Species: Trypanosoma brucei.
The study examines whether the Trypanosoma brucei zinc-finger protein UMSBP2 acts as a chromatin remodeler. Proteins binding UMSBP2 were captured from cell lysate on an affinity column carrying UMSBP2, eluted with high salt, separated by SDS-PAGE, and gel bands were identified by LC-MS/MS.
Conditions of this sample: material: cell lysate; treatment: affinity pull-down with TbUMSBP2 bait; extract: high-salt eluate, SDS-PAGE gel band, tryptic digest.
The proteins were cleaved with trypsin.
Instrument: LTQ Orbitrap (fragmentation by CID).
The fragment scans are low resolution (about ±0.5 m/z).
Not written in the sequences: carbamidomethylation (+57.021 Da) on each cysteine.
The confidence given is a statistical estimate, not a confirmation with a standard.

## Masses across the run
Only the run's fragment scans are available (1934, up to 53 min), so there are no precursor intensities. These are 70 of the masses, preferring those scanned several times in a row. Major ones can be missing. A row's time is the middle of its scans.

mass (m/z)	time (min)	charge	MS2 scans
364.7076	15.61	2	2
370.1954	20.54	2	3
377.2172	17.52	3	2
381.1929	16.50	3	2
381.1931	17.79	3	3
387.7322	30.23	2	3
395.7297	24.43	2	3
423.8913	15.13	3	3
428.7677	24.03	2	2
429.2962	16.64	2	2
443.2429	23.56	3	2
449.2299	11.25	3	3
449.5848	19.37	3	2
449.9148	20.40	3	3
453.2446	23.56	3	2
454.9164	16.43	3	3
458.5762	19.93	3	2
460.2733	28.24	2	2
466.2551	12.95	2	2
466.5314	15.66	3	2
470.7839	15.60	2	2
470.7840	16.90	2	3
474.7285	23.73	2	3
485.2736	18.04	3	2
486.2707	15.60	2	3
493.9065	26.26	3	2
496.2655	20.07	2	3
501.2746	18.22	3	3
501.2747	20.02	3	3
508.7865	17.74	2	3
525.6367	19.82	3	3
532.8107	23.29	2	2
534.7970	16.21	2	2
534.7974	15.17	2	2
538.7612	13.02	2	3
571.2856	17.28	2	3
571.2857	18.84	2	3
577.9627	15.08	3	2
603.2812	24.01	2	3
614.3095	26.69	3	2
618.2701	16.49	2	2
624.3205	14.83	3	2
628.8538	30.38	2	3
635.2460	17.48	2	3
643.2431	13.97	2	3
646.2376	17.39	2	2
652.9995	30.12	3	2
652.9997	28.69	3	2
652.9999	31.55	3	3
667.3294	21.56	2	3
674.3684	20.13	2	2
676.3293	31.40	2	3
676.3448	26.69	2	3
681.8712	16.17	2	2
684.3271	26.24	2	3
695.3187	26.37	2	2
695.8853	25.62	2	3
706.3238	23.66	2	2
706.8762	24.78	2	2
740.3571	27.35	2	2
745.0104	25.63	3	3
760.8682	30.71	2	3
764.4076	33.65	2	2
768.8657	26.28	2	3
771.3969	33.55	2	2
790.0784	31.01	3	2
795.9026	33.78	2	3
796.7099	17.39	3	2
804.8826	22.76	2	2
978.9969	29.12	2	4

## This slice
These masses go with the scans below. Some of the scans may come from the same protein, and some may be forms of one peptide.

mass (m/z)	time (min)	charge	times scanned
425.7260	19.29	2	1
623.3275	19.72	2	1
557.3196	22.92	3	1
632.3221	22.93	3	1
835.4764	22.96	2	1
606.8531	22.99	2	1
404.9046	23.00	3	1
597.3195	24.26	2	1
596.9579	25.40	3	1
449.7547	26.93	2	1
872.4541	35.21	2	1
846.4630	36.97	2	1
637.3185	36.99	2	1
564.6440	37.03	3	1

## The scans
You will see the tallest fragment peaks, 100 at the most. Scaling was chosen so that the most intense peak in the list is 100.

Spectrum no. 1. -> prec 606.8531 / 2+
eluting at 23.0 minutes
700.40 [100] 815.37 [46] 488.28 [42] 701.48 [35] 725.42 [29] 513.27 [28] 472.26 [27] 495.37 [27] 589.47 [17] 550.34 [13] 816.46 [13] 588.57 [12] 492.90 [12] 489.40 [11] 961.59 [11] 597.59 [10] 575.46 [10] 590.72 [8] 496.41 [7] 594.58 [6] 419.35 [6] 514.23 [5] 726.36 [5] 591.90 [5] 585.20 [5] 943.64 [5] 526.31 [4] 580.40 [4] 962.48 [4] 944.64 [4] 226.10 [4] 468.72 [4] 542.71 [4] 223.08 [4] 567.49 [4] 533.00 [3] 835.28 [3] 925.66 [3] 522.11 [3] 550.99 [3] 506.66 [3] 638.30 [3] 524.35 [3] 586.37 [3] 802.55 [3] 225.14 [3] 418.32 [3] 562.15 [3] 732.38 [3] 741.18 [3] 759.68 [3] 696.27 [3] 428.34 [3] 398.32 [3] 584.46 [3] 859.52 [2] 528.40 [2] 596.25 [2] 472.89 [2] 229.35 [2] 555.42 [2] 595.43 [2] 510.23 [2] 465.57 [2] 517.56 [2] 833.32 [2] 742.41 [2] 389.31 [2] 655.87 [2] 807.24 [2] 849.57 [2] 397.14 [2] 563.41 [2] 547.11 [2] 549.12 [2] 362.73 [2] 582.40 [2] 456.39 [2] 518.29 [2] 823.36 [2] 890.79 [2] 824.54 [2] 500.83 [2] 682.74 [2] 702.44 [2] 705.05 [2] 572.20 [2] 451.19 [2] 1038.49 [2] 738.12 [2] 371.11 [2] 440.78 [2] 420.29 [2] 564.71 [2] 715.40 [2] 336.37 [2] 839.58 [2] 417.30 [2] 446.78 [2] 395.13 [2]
Sequences that fit:
1. LGVKDPDVITR: firm, 99%
From: cysteine--tRNA ligase (Tb06.3A7.350, Q585F2)
Interpreted peaks: 700.40 (y6), 815.37 (y7), 488.28 (y4), 701.48 (y6 iso1), 725.42 (b7), 513.27 (b5), 472.26 (y8++), 495.37 (b5-H2O), 550.34 (y10++), 816.46 (y7 iso1), 489.40 (y4 iso1), 597.59 (parent-H2O++), 496.41 (b5-H2O iso1), 514.23 (b5 iso1), 726.36 (b7 iso1), 398.32 (b4), 389.31 (y3)

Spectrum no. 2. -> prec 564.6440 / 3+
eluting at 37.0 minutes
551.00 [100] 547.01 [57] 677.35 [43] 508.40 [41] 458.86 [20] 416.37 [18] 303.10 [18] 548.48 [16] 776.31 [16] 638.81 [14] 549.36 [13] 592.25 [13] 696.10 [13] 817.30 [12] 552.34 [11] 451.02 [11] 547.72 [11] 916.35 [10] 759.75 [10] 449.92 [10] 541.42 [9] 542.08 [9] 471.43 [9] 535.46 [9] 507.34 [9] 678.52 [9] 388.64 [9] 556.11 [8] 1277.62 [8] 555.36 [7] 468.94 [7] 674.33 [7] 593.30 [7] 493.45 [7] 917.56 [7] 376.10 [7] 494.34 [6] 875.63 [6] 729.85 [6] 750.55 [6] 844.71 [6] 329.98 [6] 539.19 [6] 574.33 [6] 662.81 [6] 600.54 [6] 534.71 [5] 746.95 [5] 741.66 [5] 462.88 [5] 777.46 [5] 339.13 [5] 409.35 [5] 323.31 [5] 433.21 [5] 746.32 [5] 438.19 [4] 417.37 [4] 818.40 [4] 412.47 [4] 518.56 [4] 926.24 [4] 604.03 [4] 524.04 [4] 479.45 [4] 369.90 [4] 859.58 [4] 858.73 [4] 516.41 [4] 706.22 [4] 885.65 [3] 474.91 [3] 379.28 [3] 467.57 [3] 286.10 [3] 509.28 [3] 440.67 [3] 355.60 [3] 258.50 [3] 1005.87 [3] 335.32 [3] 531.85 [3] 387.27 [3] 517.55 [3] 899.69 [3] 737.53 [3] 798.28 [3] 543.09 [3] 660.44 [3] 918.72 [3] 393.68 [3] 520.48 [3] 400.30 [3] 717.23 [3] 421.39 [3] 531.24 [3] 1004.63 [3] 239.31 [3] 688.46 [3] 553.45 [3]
Sequences that fit:
1. VTEYVPQVVNFIQR: firm, 99%
From: cysteine--tRNA ligase (Tb06.3A7.350, Q585F2)
Interpreted peaks: 551.00 (y9++), 677.35 (y5), 508.40 (b9++), 458.86 (b8++), 416.37 (y3), 303.10 (y2), 776.31 (y6), 638.81 (b11++), 592.25 (b5), 817.30 (b7), 916.35 (b8), 759.75 (b13++), 449.92 (b8-H2O++), 678.52 (y5 iso1), 388.64 (y6++), 777.46 (y6 iso1), 746.32 (y12++), 438.19 (y7++), 417.37 (y3 iso1), 818.40 (b7 iso1), 286.10 (y2-NH3)

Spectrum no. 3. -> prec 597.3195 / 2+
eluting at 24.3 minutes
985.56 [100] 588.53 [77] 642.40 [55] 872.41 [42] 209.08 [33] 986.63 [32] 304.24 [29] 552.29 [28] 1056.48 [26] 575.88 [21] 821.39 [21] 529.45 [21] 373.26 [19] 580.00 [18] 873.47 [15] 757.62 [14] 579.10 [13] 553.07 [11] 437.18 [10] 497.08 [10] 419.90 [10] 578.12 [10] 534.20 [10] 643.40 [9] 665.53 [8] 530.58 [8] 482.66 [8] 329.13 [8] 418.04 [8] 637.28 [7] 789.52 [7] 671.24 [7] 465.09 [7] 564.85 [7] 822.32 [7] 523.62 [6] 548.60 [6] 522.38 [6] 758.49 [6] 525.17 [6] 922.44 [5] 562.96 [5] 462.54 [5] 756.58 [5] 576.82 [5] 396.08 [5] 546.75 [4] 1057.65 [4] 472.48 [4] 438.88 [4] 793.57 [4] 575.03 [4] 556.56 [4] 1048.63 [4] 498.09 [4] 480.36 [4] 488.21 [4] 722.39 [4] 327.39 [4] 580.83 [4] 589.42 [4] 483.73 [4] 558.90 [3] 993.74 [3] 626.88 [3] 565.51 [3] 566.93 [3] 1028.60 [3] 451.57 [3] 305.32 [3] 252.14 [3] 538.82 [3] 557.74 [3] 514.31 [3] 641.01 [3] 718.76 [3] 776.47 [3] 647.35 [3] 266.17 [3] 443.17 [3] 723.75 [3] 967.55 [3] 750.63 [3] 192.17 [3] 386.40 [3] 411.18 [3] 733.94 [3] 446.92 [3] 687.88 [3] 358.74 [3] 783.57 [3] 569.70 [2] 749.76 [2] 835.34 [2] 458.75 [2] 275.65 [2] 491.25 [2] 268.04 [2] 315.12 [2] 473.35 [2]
Sequences that fit:
1. HALDDLGVTPR: firm, 99%
From: cysteine--tRNA ligase (Tb06.3A7.350, Q585F2)
Interpreted peaks: 985.56 (y9), 588.53 (parent-H2O++), 642.40 (y6), 872.41 (y8), 209.08 (b2), 986.63 (y9 iso1), 304.24 (b3-H2O), 552.29 (b5), 1056.48 (y10), 821.39 (b8), 529.45 (y5), 373.26 (y3), 873.47 (y8 iso1), 757.62 (y7), 437.18 (b4), 534.20 (b5-H2O), 643.40 (y6 iso1), 530.58 (y5 iso1), 822.32 (b8 iso1), 758.49 (y7 iso1), 922.44 (b9), 1057.65 (y10 iso1), 722.39 (b7), 647.35 (b6-H2O), 967.55 (y9-H2O)

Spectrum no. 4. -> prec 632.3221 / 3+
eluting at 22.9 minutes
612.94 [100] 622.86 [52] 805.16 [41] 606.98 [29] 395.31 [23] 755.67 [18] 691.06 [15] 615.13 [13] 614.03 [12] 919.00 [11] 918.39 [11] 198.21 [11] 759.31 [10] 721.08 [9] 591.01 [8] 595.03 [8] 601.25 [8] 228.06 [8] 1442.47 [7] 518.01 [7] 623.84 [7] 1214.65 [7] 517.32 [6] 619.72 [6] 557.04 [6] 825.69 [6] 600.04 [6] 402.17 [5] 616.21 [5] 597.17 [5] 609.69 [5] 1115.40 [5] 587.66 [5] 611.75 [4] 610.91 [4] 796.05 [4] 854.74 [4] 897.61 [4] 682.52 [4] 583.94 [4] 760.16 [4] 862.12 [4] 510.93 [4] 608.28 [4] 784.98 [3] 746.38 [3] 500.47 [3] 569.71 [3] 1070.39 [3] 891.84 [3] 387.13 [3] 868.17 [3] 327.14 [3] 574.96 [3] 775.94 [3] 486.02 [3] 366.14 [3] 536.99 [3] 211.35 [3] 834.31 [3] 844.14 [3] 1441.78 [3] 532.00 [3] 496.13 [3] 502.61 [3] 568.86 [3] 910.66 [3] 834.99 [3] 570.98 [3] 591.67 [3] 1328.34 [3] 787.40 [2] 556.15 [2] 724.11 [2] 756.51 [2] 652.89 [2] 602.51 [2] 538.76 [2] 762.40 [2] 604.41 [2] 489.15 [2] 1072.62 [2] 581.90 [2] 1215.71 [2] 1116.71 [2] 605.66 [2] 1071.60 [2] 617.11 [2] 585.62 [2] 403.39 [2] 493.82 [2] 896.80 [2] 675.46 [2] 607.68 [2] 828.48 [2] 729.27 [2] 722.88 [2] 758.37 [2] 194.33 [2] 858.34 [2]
Sequences that fit: none found

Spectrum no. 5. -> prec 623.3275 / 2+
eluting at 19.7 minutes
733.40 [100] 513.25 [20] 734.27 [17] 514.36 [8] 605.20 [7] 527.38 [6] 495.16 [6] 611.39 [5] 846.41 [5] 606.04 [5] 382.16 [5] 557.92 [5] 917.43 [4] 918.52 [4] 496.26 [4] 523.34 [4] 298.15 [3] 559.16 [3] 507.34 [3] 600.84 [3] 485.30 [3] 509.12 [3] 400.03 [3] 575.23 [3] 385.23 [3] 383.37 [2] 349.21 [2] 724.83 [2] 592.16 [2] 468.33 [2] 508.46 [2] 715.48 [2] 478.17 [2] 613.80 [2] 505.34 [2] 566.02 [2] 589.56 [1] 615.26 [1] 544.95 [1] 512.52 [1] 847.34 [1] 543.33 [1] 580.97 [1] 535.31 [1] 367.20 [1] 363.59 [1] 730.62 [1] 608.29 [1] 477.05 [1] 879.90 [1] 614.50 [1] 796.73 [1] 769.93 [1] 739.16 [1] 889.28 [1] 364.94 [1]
Sequences that fit:
1. LSQALPEGTSSR: firm, 99%
From: cysteine--tRNA ligase (Tb06.3A7.350, Q585F2)
Interpreted peaks: 733.40 (y7), 513.25 (b5), 734.27 (y7 iso1), 514.36 (b5 iso1), 846.41 (y8), 382.16 (b4-H2O), 917.43 (y9), 523.34 (y10++), 507.34 (y5), 485.30 (a5), 349.21 (y3), 847.34 (y8 iso1)

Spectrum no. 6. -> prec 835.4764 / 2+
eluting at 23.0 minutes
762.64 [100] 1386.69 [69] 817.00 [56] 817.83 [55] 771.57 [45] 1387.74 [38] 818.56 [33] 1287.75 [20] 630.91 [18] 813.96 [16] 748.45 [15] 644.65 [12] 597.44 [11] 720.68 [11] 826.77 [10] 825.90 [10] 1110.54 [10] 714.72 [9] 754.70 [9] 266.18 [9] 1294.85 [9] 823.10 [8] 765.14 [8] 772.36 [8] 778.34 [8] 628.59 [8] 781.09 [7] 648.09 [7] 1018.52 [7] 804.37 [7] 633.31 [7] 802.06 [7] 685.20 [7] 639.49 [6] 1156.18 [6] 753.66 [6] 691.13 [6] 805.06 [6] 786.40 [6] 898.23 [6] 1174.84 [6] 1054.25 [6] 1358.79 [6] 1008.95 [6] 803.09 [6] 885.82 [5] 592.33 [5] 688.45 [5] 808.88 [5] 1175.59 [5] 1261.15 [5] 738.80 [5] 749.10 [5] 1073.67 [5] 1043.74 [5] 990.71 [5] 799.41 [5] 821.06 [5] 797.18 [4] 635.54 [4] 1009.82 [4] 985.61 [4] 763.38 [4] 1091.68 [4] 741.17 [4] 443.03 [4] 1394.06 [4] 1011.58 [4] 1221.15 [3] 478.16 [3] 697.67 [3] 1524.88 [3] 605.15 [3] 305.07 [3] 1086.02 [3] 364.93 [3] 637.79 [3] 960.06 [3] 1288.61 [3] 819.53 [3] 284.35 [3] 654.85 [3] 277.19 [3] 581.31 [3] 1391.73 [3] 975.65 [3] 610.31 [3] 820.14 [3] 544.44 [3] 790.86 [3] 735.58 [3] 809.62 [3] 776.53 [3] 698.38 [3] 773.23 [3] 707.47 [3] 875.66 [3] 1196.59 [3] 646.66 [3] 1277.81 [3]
Sequences that fit:
1. YLVTGQRPSATLVHK: firm, 99%
From: cysteine--tRNA ligase (Tb06.3A7.350, Q585F2)
Interpreted peaks: 762.64 (b14++), 1386.69 (b13), 1387.74 (b13 iso1), 818.56 (b7), 1287.75 (b12), 644.65 (b12++), 597.44 (y5), 826.77 (parent-H2O++), 266.18 (y2-H2O), 1294.85 (y12), 1174.84 (b11), 1073.67 (b10), 990.71 (y9-H2O), 985.61 (b9-NH3), 1288.61 (b12 iso1), 819.53 (b7 iso1), 284.35 (y2), 277.19 (b2), 1277.81 (y12-NH3)

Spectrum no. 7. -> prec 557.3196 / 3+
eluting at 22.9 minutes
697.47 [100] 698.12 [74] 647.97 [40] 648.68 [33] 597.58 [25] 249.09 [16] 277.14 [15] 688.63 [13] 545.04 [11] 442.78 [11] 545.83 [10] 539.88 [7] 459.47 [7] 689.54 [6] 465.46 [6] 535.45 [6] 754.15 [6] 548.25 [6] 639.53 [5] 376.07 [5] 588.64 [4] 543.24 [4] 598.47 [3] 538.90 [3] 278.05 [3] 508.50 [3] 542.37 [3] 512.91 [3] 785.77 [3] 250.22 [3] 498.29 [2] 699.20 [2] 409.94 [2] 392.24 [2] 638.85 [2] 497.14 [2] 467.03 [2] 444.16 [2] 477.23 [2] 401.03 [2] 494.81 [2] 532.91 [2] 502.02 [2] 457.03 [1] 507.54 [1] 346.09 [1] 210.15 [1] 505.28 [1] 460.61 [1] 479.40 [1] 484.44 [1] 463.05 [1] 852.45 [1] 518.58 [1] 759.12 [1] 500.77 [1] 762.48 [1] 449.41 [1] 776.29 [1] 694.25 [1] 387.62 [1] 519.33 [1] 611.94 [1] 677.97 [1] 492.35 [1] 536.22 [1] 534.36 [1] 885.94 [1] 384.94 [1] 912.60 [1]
Sequences that fit:
1. YLVTGQRPSATLVHK: firm, 99%
From: cysteine--tRNA ligase (Tb06.3A7.350, Q585F2)
Interpreted peaks: 697.47 (y13++), 647.97 (y12++), 597.58 (y11++ or y5), 249.09 (a2 or y4++), 277.14 (b2), 688.63 (y13-H2O++), 376.07 (b3), 409.94 (b7++)

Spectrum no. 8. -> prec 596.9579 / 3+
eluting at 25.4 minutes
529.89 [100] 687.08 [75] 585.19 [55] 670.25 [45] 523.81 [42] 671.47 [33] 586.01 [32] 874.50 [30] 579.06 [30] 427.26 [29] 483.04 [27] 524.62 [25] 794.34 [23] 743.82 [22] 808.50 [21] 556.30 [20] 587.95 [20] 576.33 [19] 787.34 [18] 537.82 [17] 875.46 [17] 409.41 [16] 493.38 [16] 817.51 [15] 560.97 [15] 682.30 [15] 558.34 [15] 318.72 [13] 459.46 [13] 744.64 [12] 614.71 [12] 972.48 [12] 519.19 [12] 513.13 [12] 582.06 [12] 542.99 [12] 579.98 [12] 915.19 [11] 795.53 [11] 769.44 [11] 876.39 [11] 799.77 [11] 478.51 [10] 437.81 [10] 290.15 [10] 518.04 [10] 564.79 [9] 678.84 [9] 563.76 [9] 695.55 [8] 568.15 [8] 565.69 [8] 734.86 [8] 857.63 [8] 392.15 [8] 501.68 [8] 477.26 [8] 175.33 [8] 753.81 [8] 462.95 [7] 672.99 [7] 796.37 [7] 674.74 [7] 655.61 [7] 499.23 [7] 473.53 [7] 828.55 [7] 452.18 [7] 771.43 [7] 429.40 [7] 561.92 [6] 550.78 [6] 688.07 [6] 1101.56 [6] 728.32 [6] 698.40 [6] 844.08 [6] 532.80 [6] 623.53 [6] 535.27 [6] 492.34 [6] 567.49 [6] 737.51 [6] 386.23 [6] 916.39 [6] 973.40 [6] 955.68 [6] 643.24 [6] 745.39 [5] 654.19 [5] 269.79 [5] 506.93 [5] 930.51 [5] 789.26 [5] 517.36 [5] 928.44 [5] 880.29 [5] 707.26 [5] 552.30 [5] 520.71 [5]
Sequences that fit:
1. SDTLKEIQGFNEHDR: firm, 99%
From: cysteine--tRNA ligase (Tb06.3A7.350, Q585F2)
Interpreted peaks: 529.89 (y13+++), 687.08 (y11++), 670.25 (y5), 874.50 (y7), 427.26 (y3), 794.34 (y13++), 743.82 (y12++), 556.30 (y4), 787.34 (b7), 875.46 (y7 iso1), 817.51 (y6), 682.30 (b12++), 558.34 (y9++), 972.48 (b9), 769.44 (b7-H2O), 437.81 (y7++), 290.15 (y2), 568.15 (y14+++), 973.40 (b9 iso1)

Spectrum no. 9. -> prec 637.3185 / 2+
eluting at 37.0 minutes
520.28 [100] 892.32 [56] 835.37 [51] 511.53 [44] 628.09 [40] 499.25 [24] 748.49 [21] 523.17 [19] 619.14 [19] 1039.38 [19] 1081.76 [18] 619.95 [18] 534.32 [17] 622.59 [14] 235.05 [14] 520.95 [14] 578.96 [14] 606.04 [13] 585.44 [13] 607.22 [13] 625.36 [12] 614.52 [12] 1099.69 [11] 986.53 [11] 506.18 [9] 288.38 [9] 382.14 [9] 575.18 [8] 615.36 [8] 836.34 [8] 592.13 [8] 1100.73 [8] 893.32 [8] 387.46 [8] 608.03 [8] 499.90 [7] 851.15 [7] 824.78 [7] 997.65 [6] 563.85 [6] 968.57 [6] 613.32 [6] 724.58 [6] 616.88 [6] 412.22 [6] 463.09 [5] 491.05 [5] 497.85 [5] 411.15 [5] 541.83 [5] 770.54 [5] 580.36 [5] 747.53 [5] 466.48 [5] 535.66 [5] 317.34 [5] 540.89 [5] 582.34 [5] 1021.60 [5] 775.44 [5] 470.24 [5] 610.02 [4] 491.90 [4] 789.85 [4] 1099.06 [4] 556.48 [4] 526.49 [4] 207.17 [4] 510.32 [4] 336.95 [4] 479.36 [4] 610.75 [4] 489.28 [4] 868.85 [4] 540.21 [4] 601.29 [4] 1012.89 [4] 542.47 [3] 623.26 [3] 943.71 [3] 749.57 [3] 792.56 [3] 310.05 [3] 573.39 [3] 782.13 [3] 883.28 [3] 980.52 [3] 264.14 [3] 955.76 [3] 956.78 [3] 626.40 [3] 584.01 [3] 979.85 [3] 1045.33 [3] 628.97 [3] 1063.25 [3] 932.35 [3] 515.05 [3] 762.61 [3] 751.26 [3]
Sequences that fit:
1. SFFGSVDM[Oxidation]VLR: firm, 99%
From: cysteine--tRNA ligase (Tb06.3A7.350, Q585F2)
Interpreted peaks: 520.28 (y9++), 892.32 (y8), 835.37 (y7), 511.53 (y9-H2O++), 628.09 (parent-H2O++), 748.49 (y6), 1039.38 (y9), 534.32 (y4), 235.05 (b2), 625.36 (b6), 1099.69 (b10), 986.53 (b9), 288.38 (y2), 382.14 (b3), 836.34 (y7 iso1), 1100.73 (b10 iso1), 893.32 (y8 iso1), 411.15 (a4), 1021.60 (y9-H2O), 207.17 (a2), 749.57 (y6 iso1), 626.40 (b6 iso1)

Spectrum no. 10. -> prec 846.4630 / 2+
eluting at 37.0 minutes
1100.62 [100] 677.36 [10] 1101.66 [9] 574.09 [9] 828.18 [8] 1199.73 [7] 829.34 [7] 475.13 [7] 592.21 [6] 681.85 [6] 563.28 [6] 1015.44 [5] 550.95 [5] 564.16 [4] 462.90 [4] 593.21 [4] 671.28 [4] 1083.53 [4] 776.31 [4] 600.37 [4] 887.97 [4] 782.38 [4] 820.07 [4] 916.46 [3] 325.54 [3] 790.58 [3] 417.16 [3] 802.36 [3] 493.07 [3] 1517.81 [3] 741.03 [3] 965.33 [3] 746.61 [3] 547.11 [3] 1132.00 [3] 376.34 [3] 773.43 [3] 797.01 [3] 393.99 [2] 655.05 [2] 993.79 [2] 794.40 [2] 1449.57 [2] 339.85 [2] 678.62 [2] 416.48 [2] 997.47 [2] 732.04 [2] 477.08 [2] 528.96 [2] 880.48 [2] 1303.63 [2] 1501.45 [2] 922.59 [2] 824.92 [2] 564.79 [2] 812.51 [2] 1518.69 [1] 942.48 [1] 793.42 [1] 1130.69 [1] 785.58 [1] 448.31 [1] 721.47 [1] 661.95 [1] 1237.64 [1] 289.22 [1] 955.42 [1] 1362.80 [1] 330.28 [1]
The same neutral mass as scan 2, at another charge and at about the same time. The peaks in common include that scan's b5, b8, y5, y6, y9++ and y12++.
Sequences that fit:
1. VTEYVPQVVNFIQR: firm, 99%
From: cysteine--tRNA ligase (Tb06.3A7.350, Q585F2)
Interpreted peaks: 1100.62 (y9), 677.36 (y5), 1101.66 (y9 iso1), 574.09 (b5-H2O), 1199.73 (y10), 475.13 (b4-H2O), 592.21 (b5), 681.85 (y11++), 563.28 (y4), 1015.44 (b9), 550.95 (y9++), 671.28 (b6-H2O), 1083.53 (y9-NH3), 776.31 (y6), 600.37 (y10++), 916.46 (b8), 493.07 (b4), 1517.81 (b13), 746.61 (y12++), 797.01 (y13++), 997.47 (b9-H2O), 1518.69 (b13 iso1)

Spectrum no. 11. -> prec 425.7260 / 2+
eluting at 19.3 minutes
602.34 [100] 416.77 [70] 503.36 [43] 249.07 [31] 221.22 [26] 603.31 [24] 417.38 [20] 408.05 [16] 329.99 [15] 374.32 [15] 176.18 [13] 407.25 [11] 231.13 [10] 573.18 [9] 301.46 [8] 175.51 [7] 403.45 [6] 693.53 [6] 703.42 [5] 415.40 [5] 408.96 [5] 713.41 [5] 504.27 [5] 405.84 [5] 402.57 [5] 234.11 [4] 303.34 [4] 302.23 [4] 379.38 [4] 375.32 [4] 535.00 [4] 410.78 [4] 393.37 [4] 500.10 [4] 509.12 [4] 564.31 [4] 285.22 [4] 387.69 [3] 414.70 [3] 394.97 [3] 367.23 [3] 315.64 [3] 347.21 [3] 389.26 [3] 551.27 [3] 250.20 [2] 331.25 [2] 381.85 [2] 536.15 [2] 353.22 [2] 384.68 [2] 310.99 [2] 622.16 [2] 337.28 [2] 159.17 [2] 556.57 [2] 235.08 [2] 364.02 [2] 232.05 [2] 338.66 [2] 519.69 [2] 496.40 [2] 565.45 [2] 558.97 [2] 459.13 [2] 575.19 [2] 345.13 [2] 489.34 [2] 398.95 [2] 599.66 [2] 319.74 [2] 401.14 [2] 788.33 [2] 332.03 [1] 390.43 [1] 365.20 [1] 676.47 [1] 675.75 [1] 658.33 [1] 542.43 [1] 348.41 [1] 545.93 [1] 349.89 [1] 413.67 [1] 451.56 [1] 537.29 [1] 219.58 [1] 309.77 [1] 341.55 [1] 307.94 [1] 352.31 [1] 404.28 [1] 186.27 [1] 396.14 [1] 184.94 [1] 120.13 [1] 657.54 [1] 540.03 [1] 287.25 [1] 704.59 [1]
Sequences that fit:
1. FTVEAQR: firm, 99%
From: cysteine--tRNA ligase (Tb06.3A7.350, Q585F2)
Interpreted peaks: 602.34 (y5), 416.77 (parent-H2O++), 503.36 (y4), 249.07 (b2), 221.22 (a2), 603.31 (y5 iso1), 374.32 (y3), 231.13 (b2-H2O), 703.42 (y6), 504.27 (y4 iso1), 303.34 (y2), 375.32 (y3 iso1), 285.22 (y2-H2O), 704.59 (y6 iso1)

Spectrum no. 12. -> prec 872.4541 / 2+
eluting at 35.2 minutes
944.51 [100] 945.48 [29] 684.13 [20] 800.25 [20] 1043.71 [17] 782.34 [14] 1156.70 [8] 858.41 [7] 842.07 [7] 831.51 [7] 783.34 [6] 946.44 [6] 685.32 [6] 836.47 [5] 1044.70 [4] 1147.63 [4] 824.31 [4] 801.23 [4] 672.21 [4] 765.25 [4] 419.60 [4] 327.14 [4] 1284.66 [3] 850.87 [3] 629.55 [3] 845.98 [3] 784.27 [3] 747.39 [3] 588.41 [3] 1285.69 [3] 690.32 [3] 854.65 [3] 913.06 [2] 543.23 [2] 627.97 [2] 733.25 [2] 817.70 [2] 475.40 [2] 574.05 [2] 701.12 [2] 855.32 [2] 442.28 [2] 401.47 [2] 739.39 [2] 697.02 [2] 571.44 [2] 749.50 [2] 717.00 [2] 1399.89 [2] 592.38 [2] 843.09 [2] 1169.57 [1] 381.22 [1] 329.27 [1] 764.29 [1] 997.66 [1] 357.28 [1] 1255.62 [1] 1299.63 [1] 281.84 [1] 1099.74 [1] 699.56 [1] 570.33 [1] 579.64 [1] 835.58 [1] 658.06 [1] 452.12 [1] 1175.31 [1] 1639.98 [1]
Sequences that fit:
1. QTDDQLVPVM[Oxidation]EALLR: good, 90%
From: cysteine--tRNA ligase (Tb06.3A7.350, Q585F2)
Interpreted peaks: 944.51 (y8), 945.48 (y8 iso1), 684.13 (b6-NH3), 800.25 (b7), 1043.71 (y9), 782.34 (b7-H2O), 1156.70 (y10), 685.32 (b6-NH3 iso1), 1044.70 (y9 iso1), 801.23 (b7 iso1), 327.14 (b3-H2O), 1284.66 (y11), 588.41 (b5), 1285.69 (y11 iso1)

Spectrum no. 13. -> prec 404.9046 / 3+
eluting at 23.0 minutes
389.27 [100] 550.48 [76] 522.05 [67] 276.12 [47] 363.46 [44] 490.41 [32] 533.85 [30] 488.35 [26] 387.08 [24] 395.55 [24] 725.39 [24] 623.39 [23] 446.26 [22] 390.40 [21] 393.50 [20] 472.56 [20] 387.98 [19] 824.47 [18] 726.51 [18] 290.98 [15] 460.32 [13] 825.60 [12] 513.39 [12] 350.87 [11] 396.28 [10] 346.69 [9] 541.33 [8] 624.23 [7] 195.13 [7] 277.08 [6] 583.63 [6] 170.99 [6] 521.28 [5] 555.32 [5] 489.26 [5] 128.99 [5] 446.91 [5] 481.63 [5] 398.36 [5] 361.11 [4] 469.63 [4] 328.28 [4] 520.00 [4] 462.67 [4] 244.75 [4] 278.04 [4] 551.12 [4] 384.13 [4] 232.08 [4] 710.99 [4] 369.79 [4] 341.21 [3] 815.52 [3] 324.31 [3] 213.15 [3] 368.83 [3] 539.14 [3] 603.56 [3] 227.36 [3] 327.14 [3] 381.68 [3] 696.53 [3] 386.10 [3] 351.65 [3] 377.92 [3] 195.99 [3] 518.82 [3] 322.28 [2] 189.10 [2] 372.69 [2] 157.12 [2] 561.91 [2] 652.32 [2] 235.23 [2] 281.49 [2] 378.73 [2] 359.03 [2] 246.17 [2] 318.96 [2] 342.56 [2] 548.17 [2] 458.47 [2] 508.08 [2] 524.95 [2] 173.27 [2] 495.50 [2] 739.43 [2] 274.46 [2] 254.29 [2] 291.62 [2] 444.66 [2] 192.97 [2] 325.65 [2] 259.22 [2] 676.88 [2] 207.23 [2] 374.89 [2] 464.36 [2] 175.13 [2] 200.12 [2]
Same neutral mass as scan 1, in a different charge state and at about the same time. Recurring here: scan 1's b4, b5, b7, y3, y4, y7, y8++ and y10++.
Sequences that fit:
1. LGVKDPDVITR: firm, 99%
From: cysteine--tRNA ligase (Tb06.3A7.350, Q585F2)
Interpreted peaks: 389.27 (y3), 550.48 (y10++), 522.05 (y9++), 276.12 (y2), 363.46 (b7++), 488.35 (y4), 725.39 (b7), 390.40 (y3 iso1), 472.56 (y8++), 824.47 (b8), 460.32 (b9-H2O++), 825.60 (b8 iso1), 513.39 (b5), 350.87 (y6++), 489.26 (y4 iso1), 398.36 (b4), 815.52 (y7), 157.12 (y1-H2O), 175.13 (y1)

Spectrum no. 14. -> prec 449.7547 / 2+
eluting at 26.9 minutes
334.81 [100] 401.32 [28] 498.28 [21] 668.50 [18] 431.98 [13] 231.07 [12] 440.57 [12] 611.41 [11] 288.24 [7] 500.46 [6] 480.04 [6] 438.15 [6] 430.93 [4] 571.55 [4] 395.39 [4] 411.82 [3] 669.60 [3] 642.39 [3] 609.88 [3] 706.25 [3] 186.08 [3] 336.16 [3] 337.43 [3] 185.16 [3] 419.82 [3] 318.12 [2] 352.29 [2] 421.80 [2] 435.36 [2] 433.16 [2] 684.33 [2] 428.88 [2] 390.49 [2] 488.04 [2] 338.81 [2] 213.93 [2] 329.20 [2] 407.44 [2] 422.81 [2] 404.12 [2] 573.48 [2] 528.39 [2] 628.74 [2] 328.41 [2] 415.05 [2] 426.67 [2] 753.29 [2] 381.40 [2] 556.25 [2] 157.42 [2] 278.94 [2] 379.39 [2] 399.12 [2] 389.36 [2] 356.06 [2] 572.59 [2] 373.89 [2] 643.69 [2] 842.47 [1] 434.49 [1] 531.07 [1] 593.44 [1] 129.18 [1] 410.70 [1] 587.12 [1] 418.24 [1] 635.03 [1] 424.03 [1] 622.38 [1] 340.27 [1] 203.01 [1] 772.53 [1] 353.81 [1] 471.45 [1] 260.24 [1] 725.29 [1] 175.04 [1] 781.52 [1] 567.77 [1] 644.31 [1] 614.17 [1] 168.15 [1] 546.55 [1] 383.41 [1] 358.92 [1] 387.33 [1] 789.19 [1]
Sequences that fit:
1. DDPAVLLR: firm, 99%
From: cysteine--tRNA ligase (Tb06.3A7.350, Q585F2)
Interpreted peaks: 334.81 (y6++), 401.32 (y3), 498.28 (b5), 668.50 (y6), 231.07 (b2), 440.57 (parent-H2O++), 611.41 (b6), 288.24 (y2), 500.46 (y4), 571.55 (y5), 669.60 (y6 iso1), 572.59 (y5 iso1)

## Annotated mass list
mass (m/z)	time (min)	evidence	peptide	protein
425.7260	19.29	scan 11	FTVEAQR	Tb06.3A7.350
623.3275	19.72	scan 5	LSQALPEGTSSR	Tb06.3A7.350
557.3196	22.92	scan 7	YLVTGQRPSATLVHK	Tb06.3A7.350
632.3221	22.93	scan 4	unassigned	-
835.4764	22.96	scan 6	YLVTGQRPSATLVHK	Tb06.3A7.350
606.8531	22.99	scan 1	LGVKDPDVITR	Tb06.3A7.350
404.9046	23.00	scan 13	LGVKDPDVITR	Tb06.3A7.350
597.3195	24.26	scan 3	HALDDLGVTPR	Tb06.3A7.350
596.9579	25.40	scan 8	SDTLKEIQGFNEHDR	Tb06.3A7.350
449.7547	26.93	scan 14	DDPAVLLR	Tb06.3A7.350
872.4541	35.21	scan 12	QTDDQLVPVM[Oxidation]EALLR	Tb06.3A7.350
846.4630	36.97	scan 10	VTEYVPQVVNFIQR	Tb06.3A7.350
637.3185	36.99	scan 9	SFFGSVDM[Oxidation]VLR	Tb06.3A7.350
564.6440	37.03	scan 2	VTEYVPQVVNFIQR	Tb06.3A7.350

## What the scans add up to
- Scans 1, 2, 3, 5, 6, 7, 8, 9, 10, 11, 12, 13 and 14: 10 peptides of cysteine--tRNA ligase (Tb06.3A7.350, Q585F2). These scans cover residues 140-146, 159-170, 252-276, 443-453, 487-512, 552-566, 594-608 and 658-665 of its 785 residues.